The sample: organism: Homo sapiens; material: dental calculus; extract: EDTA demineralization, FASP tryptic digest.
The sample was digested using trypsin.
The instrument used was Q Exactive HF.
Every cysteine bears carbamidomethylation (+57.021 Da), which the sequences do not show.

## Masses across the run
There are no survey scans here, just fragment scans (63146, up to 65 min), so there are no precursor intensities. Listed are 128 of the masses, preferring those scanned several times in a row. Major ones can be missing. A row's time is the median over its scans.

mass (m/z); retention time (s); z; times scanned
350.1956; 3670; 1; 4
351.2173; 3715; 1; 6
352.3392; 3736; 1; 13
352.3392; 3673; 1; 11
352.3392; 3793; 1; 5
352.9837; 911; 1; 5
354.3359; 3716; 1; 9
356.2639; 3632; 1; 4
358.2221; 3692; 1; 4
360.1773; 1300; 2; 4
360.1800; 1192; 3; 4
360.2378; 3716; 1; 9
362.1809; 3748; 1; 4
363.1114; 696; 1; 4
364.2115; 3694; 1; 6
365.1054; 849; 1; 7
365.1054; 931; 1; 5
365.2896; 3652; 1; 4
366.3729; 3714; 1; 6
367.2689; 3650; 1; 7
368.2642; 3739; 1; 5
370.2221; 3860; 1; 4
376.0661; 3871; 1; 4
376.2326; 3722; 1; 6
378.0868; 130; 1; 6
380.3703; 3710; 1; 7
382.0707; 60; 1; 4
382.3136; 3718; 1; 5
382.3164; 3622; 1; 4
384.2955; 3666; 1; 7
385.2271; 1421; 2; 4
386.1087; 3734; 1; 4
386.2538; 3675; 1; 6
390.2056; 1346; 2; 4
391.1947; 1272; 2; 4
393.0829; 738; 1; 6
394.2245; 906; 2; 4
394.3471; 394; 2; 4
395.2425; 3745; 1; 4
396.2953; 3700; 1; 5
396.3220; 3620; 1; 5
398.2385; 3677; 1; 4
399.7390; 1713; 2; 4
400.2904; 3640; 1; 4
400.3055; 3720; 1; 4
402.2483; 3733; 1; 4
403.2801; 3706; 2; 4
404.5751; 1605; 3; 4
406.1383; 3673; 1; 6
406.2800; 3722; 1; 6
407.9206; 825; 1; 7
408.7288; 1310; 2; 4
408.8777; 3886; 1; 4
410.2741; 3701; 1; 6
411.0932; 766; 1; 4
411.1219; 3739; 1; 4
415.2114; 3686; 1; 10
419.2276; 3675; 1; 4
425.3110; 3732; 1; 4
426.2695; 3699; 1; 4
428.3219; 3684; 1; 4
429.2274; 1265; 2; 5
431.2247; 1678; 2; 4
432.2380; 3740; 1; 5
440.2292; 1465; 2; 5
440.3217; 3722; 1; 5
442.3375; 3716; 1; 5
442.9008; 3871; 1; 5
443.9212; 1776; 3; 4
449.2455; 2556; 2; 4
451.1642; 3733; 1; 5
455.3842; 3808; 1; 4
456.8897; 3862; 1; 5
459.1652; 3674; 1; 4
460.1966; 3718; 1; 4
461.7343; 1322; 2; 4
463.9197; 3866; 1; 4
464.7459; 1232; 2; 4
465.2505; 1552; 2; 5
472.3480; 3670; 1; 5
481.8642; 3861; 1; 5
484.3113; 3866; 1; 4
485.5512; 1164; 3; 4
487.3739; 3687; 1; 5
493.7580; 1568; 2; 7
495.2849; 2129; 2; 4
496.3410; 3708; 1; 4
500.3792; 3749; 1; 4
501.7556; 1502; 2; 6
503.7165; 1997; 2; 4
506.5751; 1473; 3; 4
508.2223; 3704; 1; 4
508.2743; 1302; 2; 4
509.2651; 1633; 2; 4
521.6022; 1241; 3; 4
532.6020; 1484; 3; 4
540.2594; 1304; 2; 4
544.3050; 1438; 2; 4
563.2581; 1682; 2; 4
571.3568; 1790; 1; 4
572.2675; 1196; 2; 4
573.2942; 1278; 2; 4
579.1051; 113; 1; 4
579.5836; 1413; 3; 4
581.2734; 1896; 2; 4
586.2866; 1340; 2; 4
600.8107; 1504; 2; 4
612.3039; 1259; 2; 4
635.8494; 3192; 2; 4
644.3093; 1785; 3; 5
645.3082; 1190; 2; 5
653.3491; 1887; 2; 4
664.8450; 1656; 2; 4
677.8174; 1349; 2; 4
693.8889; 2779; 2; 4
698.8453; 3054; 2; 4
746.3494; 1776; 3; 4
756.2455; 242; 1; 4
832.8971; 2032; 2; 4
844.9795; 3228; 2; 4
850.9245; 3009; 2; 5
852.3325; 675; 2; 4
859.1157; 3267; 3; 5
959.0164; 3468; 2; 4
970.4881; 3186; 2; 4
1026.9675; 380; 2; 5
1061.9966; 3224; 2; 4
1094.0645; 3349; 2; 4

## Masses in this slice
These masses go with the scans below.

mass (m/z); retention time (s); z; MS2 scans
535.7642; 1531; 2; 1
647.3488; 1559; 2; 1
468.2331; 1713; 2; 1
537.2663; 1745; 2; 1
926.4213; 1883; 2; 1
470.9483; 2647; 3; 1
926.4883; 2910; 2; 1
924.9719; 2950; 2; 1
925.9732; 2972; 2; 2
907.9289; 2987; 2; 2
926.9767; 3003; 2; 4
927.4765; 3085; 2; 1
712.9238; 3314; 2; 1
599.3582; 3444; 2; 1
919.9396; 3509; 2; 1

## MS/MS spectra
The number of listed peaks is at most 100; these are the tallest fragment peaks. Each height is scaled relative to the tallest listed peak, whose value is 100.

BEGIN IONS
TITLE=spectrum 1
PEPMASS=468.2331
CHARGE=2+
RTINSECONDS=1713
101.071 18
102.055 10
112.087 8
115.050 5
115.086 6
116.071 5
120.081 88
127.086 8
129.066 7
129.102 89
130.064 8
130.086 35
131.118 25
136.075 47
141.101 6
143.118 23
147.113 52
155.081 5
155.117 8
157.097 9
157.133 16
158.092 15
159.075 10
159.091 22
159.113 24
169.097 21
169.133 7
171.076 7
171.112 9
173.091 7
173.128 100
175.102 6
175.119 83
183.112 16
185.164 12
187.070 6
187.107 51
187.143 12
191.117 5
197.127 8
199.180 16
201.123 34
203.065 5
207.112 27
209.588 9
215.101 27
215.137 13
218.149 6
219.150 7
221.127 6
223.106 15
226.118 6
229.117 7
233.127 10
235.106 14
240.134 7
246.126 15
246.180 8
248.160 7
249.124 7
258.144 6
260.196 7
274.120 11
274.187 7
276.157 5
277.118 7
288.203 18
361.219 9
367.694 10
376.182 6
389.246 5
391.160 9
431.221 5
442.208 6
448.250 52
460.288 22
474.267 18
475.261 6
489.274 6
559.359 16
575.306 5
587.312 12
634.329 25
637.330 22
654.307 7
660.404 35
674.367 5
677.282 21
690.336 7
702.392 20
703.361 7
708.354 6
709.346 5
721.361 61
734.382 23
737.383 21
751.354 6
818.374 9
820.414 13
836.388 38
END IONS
Plausible peptides:
- VN[Deamidated]SWSSVR | 0.99
Ions assigned: 175.119 (y1+ +R), 274.187 (y2+ +V), 361.219 (y3+ +S), 448.250 (y4+ +S), 634.329 (y5+ +W), 721.361 (y6+ +S), 836.388 (y7+ +N[Deamidated]), 215.101 (b2+ +VN[Deamidated]), 158.092 (y1-NH3+), 431.221 (y4-NH3+), 818.374 (y7-H2O+), 187.107 (a2+), 112.087 (imm R-NH3), 159.091 (imm W)

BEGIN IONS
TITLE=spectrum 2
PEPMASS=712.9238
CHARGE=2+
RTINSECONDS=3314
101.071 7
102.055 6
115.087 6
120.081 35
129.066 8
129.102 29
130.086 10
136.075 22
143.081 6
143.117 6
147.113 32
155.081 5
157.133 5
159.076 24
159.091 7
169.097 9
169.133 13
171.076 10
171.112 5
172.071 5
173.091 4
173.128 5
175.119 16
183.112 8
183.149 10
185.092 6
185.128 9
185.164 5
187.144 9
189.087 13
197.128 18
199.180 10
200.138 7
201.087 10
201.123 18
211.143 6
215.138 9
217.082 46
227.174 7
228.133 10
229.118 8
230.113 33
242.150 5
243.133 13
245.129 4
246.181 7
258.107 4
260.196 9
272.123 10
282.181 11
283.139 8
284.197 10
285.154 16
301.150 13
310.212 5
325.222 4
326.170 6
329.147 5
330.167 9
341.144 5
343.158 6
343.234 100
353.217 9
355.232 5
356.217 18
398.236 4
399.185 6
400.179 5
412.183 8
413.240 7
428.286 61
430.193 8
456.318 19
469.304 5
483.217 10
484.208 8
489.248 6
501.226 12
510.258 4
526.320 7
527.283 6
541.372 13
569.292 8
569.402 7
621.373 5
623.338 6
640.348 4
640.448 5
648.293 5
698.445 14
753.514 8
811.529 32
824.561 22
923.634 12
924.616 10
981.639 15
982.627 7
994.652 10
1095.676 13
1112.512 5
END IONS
Plausible peptides:
- TGAAAAVALVIPELK with an M+1 precursor | 0.90
Ions assigned: 147.113 (y1+ +K), 260.196 (y2+ +L), 698.445 (y6+), 811.529 (y7+ +L), 981.639 (y9+ +VA), 159.076 (b2+ +TG), 230.113 (b3+ +A), 301.150 (b4+ +A), 129.102 (y1-H2O+), 130.086 (y1-NH3+), 283.139 (b4-H2O+), 102.055 (imm E)

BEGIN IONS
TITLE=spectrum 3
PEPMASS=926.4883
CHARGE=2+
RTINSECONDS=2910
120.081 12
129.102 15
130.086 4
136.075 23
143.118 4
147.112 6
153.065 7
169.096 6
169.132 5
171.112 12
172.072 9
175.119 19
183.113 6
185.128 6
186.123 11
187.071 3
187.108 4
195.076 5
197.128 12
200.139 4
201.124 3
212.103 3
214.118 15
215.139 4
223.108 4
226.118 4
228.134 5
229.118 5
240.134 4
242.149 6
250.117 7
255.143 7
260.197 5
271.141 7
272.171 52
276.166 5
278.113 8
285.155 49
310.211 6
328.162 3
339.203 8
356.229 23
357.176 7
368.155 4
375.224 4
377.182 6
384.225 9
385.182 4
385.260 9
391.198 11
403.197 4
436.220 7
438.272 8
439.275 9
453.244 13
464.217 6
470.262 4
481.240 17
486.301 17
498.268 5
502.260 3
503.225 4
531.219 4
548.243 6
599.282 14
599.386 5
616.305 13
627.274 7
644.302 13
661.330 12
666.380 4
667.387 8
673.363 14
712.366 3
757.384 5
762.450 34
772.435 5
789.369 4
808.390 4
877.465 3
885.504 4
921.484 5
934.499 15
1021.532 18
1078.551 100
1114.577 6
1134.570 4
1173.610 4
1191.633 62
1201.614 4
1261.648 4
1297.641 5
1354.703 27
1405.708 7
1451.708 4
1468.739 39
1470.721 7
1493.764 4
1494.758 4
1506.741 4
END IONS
Plausible peptides:
- IGNVNYLGSGDYITIPR | 0.99
Ions assigned: 175.119 (y1+ +R), 272.171 (y2+ +P), 486.301 (y4+ +TI), 599.386 (y5+ +I), 762.450 (y6+ +Y), 934.499 (y8+ +GD), 1021.532 (y9+ +S), 1078.551 (y10+ +G), 1191.633 (y11+ +L), 1354.703 (y12+ +Y), 1468.739 (y13+ +N), 171.112 (b2+ +IG), 285.155 (b3+ +N), 384.225 (b4+ +V), 498.268 (b5+ +N), 661.330 (b6+ +Y), 255.143 (y2-NH3+), 502.260 (y9-H2O++), 1451.708 (y13-NH3+), 481.240 (b5-NH3+), 644.302 (b6-NH3+), 757.384 (b7-NH3+), 143.118 (a2+), 356.229 (a4+), 172.072 (internal GN), 186.123 (internal NV-CO), 197.128 (internal IT-H2O), 214.118 (internal NV), 215.139 (internal IT), 250.117 (internal NY-CO), 271.141 (internal GNV), 278.113 (internal NY), 328.162 (internal NVN), 377.182 (internal VNY), 385.182 (internal GNVN), 391.198 (internal NYL), 136.075 (imm Y)

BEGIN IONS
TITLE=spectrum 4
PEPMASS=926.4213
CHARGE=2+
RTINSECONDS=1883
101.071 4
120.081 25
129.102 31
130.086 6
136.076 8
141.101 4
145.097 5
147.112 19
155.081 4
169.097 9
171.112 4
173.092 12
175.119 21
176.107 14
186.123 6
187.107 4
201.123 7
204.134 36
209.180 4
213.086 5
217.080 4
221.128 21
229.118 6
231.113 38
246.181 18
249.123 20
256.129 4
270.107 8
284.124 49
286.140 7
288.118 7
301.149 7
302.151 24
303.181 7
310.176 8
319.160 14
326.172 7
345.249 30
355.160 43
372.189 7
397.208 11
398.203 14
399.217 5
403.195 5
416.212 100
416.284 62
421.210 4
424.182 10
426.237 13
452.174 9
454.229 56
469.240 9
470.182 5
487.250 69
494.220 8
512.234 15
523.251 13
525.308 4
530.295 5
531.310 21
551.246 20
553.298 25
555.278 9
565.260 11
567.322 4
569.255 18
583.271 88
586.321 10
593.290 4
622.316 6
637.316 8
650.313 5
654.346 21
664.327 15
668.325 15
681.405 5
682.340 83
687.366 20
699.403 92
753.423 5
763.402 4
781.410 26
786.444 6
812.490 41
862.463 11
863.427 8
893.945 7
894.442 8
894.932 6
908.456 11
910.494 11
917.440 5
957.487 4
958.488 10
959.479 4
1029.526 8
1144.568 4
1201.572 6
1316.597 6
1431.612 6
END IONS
Plausible peptides:
- EGAPVDVFASADQATMDK | 0.45
Ions assigned: 147.112 (y1+ +K), 565.260 (y5+), 355.160 (b4+), 454.229 (b5+ +V), 569.255 (b6+ +D), 668.325 (b7+ +V), 129.102 (y1-H2O+), 130.086 (y1-NH3+), 551.246 (b6-H2O+), 650.313 (b7-H2O+), 426.237 (a5+), 101.071 (imm Q), 120.081 (imm F)

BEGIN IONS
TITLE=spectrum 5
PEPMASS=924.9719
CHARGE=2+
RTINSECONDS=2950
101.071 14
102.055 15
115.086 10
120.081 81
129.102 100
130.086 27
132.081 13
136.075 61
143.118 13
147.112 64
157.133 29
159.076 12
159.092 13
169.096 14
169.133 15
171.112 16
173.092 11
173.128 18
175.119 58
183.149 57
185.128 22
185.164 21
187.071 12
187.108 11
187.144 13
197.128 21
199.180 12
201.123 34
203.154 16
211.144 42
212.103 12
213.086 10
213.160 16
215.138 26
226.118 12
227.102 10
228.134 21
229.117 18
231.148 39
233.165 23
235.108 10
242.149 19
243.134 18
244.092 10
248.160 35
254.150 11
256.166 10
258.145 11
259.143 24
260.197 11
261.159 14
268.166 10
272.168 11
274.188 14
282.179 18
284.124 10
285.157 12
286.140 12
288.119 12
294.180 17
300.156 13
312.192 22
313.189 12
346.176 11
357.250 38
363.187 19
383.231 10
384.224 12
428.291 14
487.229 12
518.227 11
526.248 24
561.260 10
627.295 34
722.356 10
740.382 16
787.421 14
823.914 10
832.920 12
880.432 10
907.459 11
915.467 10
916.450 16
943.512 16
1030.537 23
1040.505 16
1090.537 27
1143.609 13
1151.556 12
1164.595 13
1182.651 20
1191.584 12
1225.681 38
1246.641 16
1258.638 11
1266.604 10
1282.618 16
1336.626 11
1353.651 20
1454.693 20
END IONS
Plausible peptides:
- ALPLTANQNWLTYDTK | 0.90
Ions assigned: 147.112 (y1+ +K), 248.160 (y2+ +T), 363.187 (y3+ +D), 526.248 (y4+ +Y), 627.295 (y5+ +T), 740.382 (y6+ +L), 1040.505 (y8+ +NW), 1282.618 (y10+ +NQ), 1353.651 (y11+ +A), 1454.693 (y12+ +T), 832.920 (y14++ +PL), 185.128 (b2+ +AL), 282.179 (b3+ +P), 129.102 (y1-H2O+), 130.086 (y1-NH3+), 1151.556 (y9-NH3+), 1336.626 (y11-NH3+), 823.914 (y14-H2O++), 157.133 (a2+), 916.450 (p-NH3++), 294.180 (internal PLT-H2O), 312.192 (internal PLT), 383.231 (internal PLTA), 101.071 (imm Q), 136.075 (imm Y), 159.092 (imm W)

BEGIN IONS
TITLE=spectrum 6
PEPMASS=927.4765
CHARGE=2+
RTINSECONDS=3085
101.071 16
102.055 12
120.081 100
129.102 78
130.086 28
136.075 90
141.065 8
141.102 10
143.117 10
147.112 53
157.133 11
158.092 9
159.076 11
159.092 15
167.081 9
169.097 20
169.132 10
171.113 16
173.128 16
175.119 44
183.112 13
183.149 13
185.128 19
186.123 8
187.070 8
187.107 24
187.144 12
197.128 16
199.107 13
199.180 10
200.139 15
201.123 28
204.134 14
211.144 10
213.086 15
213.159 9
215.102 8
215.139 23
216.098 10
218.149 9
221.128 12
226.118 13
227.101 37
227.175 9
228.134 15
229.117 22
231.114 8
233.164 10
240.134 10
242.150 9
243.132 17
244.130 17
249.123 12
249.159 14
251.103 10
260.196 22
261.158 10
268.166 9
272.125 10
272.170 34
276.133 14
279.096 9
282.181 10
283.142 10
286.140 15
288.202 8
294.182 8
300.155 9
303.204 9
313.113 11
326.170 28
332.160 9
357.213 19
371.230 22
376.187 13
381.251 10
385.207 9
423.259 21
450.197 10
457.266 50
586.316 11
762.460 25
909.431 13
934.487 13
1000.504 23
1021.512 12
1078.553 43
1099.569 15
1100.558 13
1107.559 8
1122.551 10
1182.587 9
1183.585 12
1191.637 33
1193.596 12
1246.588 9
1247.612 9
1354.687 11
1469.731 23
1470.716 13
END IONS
Compared with scan 3, the neutral mass is about 1.98 Da heavier. The peaks in common include that scan's y1+, y2+, y6+, y8+, y9+, y10+, y11+ and y12+.
Plausible peptides:
- IGN[Deamidated]VN[Deamidated]YLGSGDYITIPR | 0.70
- IGN[Deamidated]VNYLGSGDYITIPR with an M+1 precursor | 0.25
Ions assigned under the best match: 175.119 (y1+ +R), 272.170 (y2+ +P), 762.460 (y6+), 934.487 (y8+ +GD), 1021.512 (y9+ +S), 1078.553 (y10+ +G), 1191.637 (y11+ +L), 1354.687 (y12+ +Y), 1469.731 (y13+ +N[Deamidated]), 171.113 (b2+ +IG), 286.140 (b3+ +N[Deamidated]), 385.207 (b4+ +V), 158.092 (y1-NH3+), 143.117 (a2+), 357.213 (a4+), 272.125 (internal GN[Deamidated]V), 136.075 (imm Y)

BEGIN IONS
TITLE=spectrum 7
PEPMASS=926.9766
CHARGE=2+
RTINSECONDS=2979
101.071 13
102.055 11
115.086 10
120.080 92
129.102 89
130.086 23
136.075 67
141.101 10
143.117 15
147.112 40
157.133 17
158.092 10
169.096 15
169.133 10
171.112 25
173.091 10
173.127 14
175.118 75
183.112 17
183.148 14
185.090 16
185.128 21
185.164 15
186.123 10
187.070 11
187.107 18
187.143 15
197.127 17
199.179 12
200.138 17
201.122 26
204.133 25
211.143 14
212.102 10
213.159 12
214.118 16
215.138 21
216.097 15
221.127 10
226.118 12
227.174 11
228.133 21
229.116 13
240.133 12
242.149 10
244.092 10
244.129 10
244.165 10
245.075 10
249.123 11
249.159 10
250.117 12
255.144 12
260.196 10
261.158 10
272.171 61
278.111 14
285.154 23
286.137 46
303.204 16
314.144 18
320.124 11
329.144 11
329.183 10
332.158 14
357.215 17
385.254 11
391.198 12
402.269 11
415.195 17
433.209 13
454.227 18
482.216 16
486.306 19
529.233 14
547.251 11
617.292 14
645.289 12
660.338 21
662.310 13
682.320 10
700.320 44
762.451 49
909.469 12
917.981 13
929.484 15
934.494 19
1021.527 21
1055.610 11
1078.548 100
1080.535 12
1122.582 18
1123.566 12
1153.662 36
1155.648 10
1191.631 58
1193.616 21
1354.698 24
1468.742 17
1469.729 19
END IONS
Compared with scan 3, the neutral mass is about 0.98 Da heavier. The peaks in common include that scan's y4+, y6+, y8+, y9+, y10+, y11+, y12+ and y13+. Moved by the same mass: scan 3's b3+ to 286.137, b6+ to 662.310.
Plausible peptides:
- IGN[Deamidated]VNYLGSGDYITIPR | 0.95
Ions assigned: 175.118 (y1+ +R), 272.171 (y2+ +P), 385.254 (y3+ +I), 486.306 (y4+ +T), 762.451 (y6+ +YI), 934.494 (y8+ +GD), 1021.527 (y9+ +S), 1078.548 (y10+ +G), 1191.631 (y11+ +L), 1354.698 (y12+ +Y), 1468.742 (y13+ +N), 171.112 (b2+ +IG), 286.137 (b3+ +N[Deamidated]), 662.310 (b6+ +VNY), 158.092 (y1-NH3+), 255.144 (y2-NH3+), 645.289 (b6-NH3+), 143.117 (a2+), 329.144 (internal N[Deamidated]VN), 391.198 (internal NYL), 136.075 (imm Y)

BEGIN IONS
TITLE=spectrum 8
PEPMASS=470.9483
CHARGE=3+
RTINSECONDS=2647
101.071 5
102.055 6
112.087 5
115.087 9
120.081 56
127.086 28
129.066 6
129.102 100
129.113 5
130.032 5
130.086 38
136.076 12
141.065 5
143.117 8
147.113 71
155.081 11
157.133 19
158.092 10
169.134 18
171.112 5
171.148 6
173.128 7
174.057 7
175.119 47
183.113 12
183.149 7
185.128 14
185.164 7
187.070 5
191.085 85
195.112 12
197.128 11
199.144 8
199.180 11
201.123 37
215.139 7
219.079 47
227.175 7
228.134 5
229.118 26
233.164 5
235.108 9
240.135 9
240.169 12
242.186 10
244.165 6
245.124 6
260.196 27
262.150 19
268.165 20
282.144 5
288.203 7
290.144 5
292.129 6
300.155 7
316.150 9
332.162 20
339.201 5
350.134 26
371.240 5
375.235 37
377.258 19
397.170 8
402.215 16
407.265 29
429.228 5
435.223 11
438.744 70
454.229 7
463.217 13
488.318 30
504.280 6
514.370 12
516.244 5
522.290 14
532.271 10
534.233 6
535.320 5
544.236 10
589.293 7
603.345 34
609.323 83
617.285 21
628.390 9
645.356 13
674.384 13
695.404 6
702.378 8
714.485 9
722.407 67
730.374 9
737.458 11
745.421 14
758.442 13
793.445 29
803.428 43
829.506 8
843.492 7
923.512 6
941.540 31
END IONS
Plausible peptides:
- LDIKPVAADLLSR | 0.99
Ions assigned: 175.119 (y1+ +R), 262.150 (y2+ +S), 375.235 (y3+ +L), 488.318 (y4+ +L), 603.345 (y5+ +D), 674.384 (y6+ +A), 745.421 (y7+ +A), 941.540 (y9+ +PV), 535.320 (y10++ +K), 229.118 (b2+ +LD), 737.458 (b7+), 923.512 (b9+ +AD), 158.092 (y1-NH3+), 245.124 (y2-NH3+), 201.123 (a2+), 112.087 (imm R-NH3), 129.113 (imm R)

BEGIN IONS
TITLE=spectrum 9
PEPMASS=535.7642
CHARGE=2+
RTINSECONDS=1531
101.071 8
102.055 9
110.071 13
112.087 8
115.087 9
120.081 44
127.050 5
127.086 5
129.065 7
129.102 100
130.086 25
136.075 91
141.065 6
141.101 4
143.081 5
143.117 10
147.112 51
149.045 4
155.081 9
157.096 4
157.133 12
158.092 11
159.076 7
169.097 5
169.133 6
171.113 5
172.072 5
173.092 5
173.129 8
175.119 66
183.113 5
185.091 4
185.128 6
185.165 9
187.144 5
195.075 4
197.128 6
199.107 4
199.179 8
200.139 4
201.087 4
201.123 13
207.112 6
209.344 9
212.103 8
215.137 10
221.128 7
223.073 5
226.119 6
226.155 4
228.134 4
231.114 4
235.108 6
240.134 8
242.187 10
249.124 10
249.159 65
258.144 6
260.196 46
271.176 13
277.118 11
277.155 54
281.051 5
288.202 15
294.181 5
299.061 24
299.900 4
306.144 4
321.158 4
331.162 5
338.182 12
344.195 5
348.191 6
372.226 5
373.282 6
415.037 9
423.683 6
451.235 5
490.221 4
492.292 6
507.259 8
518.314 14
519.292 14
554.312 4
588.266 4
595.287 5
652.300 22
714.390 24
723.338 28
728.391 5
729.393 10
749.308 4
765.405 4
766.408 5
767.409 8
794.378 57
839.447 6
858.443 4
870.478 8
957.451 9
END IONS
Plausible peptides: no peptide assigned

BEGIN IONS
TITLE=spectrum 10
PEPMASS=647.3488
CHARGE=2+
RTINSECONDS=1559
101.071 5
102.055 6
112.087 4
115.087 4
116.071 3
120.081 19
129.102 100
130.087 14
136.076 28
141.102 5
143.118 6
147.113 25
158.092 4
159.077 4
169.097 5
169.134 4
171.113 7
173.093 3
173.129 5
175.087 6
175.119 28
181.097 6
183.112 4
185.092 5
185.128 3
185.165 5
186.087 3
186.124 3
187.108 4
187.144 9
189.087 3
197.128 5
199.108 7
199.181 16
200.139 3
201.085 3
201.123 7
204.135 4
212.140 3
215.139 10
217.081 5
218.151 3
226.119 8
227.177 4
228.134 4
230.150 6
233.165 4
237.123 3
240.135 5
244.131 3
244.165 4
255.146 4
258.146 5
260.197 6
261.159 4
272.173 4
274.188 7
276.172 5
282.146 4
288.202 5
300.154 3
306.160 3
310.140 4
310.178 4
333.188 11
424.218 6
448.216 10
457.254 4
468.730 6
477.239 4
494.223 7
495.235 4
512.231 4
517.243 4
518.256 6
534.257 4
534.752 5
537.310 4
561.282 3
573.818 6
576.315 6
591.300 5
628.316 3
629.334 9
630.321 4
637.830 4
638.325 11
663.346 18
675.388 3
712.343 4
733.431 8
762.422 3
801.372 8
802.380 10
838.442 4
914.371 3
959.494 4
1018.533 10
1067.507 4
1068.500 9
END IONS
Plausible peptides:
- LINDYVKN[Deamidated]GTR | 0.99
Ions assigned: 175.119 (y1+ +R), 333.188 (y3+ +GT), 448.216 (y4+ +N[Deamidated]), 576.315 (y5+ +K), 675.388 (y6+ +V), 838.442 (y7+ +Y), 477.239 (y8++ +D), 1067.507 (y9+ +N), 534.257 (y9++), 227.177 (b2+ +LI), 1018.533 (b9+), 158.092 (y1-NH3+), 468.730 (y8-NH3++), 199.181 (a2+), 112.087 (imm R-NH3), 136.076 (imm Y)

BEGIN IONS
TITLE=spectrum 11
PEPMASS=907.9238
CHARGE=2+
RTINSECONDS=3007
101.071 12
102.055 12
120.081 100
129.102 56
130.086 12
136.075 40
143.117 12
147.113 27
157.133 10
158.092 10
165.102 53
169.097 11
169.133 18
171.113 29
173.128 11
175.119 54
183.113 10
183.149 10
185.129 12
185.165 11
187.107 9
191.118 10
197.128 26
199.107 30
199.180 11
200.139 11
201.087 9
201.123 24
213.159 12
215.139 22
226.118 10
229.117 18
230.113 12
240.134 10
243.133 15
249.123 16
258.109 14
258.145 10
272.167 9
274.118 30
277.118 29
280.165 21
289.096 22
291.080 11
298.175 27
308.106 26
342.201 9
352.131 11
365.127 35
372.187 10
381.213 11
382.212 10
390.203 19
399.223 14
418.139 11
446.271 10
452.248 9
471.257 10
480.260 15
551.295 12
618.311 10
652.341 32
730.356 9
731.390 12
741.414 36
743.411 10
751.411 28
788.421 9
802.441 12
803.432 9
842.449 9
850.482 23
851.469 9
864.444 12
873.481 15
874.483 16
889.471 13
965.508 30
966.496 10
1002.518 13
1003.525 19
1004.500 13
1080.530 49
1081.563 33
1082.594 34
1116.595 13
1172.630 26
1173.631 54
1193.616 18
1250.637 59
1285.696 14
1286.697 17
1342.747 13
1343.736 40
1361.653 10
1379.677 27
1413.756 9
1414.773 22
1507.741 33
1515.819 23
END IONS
Plausible peptides:
- FCGAEGLDDVVTASAFR | 0.99
Ions assigned: 175.119 (y1+ +R), 480.260 (y4+ +SAF), 551.295 (y5+ +A), 652.341 (y6+ +T), 751.411 (y7+ +V), 850.482 (y8+ +V), 965.508 (y9+ +D), 1080.530 (y10+ +D), 1193.616 (y11+ +L), 1250.637 (y12+ +G), 1379.677 (y13+ +E), 1507.741 (y15+ +GA), 308.106 (b2+ +FC), 365.127 (b3+ +G), 158.092 (y1-NH3+), 230.113 (internal ASA), 258.109 (internal GAE), 289.096 (internal CGA), 418.139 (internal CGAE), 102.055 (imm E), 120.081 (imm F)

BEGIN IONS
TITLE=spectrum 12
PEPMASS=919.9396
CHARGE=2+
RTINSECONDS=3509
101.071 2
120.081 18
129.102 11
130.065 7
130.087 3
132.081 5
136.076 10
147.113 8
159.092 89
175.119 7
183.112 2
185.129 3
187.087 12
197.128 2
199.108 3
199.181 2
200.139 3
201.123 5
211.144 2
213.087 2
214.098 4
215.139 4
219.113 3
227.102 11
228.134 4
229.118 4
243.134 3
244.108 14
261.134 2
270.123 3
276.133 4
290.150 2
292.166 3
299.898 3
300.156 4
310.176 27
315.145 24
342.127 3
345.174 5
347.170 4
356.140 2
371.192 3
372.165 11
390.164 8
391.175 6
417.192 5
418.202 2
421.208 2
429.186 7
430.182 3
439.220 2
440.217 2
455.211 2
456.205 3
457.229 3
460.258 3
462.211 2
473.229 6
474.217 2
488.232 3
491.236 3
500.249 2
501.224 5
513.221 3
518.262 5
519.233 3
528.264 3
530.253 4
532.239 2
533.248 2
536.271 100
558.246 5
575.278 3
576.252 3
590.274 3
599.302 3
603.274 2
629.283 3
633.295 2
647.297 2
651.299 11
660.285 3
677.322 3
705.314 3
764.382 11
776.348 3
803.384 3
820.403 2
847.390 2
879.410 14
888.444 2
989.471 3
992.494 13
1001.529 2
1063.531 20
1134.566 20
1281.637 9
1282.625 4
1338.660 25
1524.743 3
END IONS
Plausible peptides:
- AGWWGFAALDLDPEYK | 0.99
Ions assigned: 147.113 (y1+ +K), 310.176 (y2+ +Y), 439.220 (y3+ +E), 536.271 (y4+ +P), 651.299 (y5+ +D), 764.382 (y6+ +L), 879.410 (y7+ +D), 992.494 (y8+ +L), 1063.531 (y9+ +A), 1134.566 (y10+ +A), 1281.637 (y11+ +F), 1338.660 (y12+ +G), 1524.743 (y13+ +W), 315.145 (b3+ +AGW), 501.224 (b4+ +W), 558.246 (b5+ +G), 705.314 (b6+ +F), 776.348 (b7+ +A), 847.390 (b8+ +A), 129.102 (y1-H2O+), 130.087 (y1-NH3+), 292.166 (y2-H2O+), 421.208 (y3-H2O+), 518.262 (y4-H2O+), 101.071 (a2+), 473.229 (a4+), 530.253 (a5+), 677.322 (a6+), 185.129 (internal AL), 199.108 (internal PE-CO), 201.123 (internal LD-CO), 213.087 (internal DP), 219.113 (internal FA), 227.102 (internal PE), 229.118 (internal LD), 244.108 (internal GW), 276.133 (internal GFA), 290.150 (internal FAA), 300.156 (internal ALD), 347.170 (internal GFAA), 371.192 (internal AALD), 390.164 (internal PEY), 391.175 (internal WGF), 455.211 (internal LDPE), 457.229 (internal LDLD), 462.211 (internal WGFA), 120.081 (imm F), 136.076 (imm Y), 159.092 (imm W)

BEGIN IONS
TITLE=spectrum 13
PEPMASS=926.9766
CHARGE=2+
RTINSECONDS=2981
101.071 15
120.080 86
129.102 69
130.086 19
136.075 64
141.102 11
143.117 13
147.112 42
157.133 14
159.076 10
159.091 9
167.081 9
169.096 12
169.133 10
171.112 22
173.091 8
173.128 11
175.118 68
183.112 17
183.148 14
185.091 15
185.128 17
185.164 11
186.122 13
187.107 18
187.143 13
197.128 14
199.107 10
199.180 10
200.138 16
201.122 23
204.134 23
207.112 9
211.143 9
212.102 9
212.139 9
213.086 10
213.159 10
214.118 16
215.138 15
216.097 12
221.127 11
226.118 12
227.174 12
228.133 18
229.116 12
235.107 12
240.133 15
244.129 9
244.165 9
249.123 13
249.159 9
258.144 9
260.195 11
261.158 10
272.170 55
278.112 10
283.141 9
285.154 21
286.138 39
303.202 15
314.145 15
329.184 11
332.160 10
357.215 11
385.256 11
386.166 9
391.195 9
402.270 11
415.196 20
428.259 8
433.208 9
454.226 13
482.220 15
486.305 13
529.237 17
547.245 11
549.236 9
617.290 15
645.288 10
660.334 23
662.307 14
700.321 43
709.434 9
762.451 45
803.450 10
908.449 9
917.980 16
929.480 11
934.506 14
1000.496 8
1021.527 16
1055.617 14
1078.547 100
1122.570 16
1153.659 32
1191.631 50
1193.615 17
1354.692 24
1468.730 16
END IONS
The same precursor as scan 7 and at about the same time. Recurring here: scan 7's y3+, y4+, y6+, y9+, y10+, y11+, y12+ and y13+.
Plausible peptides:
- IGN[Deamidated]VNYLGSGDYITIPR | 0.99
Ions assigned: 175.118 (y1+ +R), 272.170 (y2+ +P), 385.256 (y3+ +I), 486.305 (y4+ +T), 762.451 (y6+ +YI), 1021.527 (y9+ +SGD), 1078.547 (y10+ +G), 1191.631 (y11+ +L), 1354.692 (y12+ +Y), 1468.730 (y13+ +N), 171.112 (b2+ +IG), 286.138 (b3+ +N[Deamidated]), 662.307 (b6+ +VNY), 482.220 (b5-NH3+), 645.288 (b6-NH3+), 143.117 (a2+), 258.144 (a3+), 386.166 (internal GN[Deamidated]VN), 391.195 (internal NYL), 136.075 (imm Y)

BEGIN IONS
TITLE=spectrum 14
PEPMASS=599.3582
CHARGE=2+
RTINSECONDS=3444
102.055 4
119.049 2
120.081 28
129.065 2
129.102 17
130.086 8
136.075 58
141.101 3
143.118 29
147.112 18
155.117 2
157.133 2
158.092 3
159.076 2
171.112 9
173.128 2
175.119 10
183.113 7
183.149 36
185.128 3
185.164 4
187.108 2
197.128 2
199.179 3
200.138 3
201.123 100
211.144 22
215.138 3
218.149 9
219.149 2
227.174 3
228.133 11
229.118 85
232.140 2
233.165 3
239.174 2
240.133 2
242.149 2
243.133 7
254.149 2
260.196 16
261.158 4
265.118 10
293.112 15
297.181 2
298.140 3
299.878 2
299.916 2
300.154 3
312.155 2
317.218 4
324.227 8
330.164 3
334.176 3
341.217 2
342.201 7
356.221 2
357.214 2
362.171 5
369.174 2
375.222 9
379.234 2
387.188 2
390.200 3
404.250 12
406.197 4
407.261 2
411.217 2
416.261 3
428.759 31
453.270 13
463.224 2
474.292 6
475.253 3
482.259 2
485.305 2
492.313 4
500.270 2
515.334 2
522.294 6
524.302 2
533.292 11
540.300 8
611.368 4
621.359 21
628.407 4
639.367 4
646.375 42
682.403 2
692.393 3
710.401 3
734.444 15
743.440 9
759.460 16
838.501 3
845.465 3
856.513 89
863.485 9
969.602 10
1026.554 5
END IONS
Plausible peptides:
- DLLPILESVAK | 0.99
Ions assigned: 147.112 (y1+ +K), 218.149 (y2+ +A), 317.218 (y3+ +V), 404.250 (y4+ +S), 533.292 (y5+ +E), 646.375 (y6+ +L), 759.460 (y7+ +I), 856.513 (y8+ +P), 428.759 (y8++), 969.602 (y9+ +L), 485.305 (y9++), 229.118 (b2+ +DL), 342.201 (b3+ +L), 129.102 (y1-H2O+), 130.086 (y1-NH3+), 200.138 (y2-H2O+), 838.501 (y8-H2O+), 863.485 (b8-H2O+), 201.123 (a2+), 143.118 (internal VA-CO), 171.112 (internal VA), 183.149 (internal LP-CO), 187.108 (internal SV), 199.179 (internal LL-CO), 211.144 (internal LP), 215.138 (internal LE-CO), 227.174 (internal LL), 243.133 (internal LE), 312.155 (internal LES-H2O), 324.227 (internal LLP), 330.164 (internal LES), 387.188 (internal ESVA), 453.270 (internal PILE), 540.300 (internal PILES), 639.367 (internal PILESV), 102.055 (imm E)

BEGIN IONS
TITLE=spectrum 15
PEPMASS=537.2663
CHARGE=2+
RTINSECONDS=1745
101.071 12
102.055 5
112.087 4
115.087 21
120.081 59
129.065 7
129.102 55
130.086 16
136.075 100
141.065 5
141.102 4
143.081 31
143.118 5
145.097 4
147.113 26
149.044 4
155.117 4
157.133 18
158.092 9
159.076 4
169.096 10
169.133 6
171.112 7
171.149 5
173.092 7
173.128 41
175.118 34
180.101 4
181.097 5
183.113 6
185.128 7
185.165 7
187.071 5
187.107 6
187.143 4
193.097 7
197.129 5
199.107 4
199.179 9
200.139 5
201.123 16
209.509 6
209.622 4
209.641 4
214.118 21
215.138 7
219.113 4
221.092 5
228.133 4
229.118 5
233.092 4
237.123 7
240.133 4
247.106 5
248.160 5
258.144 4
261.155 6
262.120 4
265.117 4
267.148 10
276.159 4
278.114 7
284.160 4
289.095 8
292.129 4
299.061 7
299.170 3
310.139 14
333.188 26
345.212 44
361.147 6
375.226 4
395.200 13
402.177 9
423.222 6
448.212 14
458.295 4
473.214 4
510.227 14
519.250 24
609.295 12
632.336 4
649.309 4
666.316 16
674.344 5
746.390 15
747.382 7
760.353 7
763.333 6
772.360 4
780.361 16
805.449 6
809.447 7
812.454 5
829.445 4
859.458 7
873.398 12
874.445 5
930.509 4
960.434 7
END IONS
Plausible peptides:
- LSTYVN[Deamidated]GYR | 0.99
Ions assigned: 175.118 (y1+ +R), 395.200 (y3+ +GY), 510.227 (y4+ +N[Deamidated]), 609.295 (y5+ +V), 772.360 (y6+ +Y), 873.398 (y7+ +T), 960.434 (y8+ +S), 201.123 (b2+ +LS), 158.092 (y1-NH3+), 247.106 (y4-NH3++), 183.113 (b2-H2O+), 284.160 (b3-H2O+), 173.128 (a2+), 112.087 (imm R-NH3), 136.075 (imm Y)

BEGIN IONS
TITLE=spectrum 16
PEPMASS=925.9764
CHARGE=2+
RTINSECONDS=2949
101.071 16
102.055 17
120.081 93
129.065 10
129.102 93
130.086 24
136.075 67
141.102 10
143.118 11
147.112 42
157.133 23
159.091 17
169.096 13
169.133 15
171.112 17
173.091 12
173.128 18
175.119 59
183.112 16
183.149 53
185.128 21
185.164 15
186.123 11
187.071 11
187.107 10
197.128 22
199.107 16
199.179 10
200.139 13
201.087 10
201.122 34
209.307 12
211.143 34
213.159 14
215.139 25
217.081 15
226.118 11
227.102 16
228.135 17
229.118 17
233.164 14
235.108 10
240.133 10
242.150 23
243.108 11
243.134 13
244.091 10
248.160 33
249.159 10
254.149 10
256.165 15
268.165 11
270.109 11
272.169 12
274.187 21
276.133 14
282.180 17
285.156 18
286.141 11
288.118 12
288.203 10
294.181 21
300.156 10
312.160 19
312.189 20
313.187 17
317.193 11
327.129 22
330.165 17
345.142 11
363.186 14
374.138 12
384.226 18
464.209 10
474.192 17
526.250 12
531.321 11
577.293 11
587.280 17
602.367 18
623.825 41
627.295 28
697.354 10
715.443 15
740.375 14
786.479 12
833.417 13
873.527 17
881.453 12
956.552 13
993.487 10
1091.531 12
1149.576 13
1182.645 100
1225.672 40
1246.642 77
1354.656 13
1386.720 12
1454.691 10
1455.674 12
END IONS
Plausible peptides:
- ALPLTAN[Deamidated]QNWLTYDTK with an M+1 precursor | 0.50
- ALPLTANQN[Deamidated]WLTYDTK with an M+1 precursor | 0.20
- ALPLTANQ[Deamidated]NWLTYDTK with an M+1 precursor | 0.15
Ions assigned under the best match: 147.112 (y1+ +K), 248.160 (y2+ +T), 363.186 (y3+ +D), 526.250 (y4+ +Y), 627.295 (y5+ +T), 740.375 (y6+ +L), 1455.674 (y12+), 833.417 (y14++ +PL), 185.128 (b2+ +AL), 282.180 (b3+ +P), 129.102 (y1-H2O+), 130.086 (y1-NH3+), 157.133 (a2+), 101.071 (imm Q), 136.075 (imm Y), 159.091 (imm W)

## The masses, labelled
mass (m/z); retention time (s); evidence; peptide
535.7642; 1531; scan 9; unlabelled
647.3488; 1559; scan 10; LINDYVKN[Deamidated]GTR
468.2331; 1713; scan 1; VN[Deamidated]SWSSVR
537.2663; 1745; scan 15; LSTYVN[Deamidated]GYR
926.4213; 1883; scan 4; EGAPVDVFASADQATMDK (only a guess)
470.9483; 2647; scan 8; LDIKPVAADLLSR
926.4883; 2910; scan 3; IGNVNYLGSGDYITIPR
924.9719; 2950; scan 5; ALPLTANQNWLTYDTK
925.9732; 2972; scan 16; ALPLTAN[Deamidated]QNWLTYDTK with an M+1 precursor (uncertain)
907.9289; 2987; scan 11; FCGAEGLDDVVTASAFR
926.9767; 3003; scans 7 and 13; IGN[Deamidated]VNYLGSGDYITIPR
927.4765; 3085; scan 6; IGN[Deamidated]VN[Deamidated]YLGSGDYITIPR (uncertain)
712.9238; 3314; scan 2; TGAAAAVALVIPELK with an M+1 precursor
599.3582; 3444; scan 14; DLLPILESVAK
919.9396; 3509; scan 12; AGWWGFAALDLDPEYK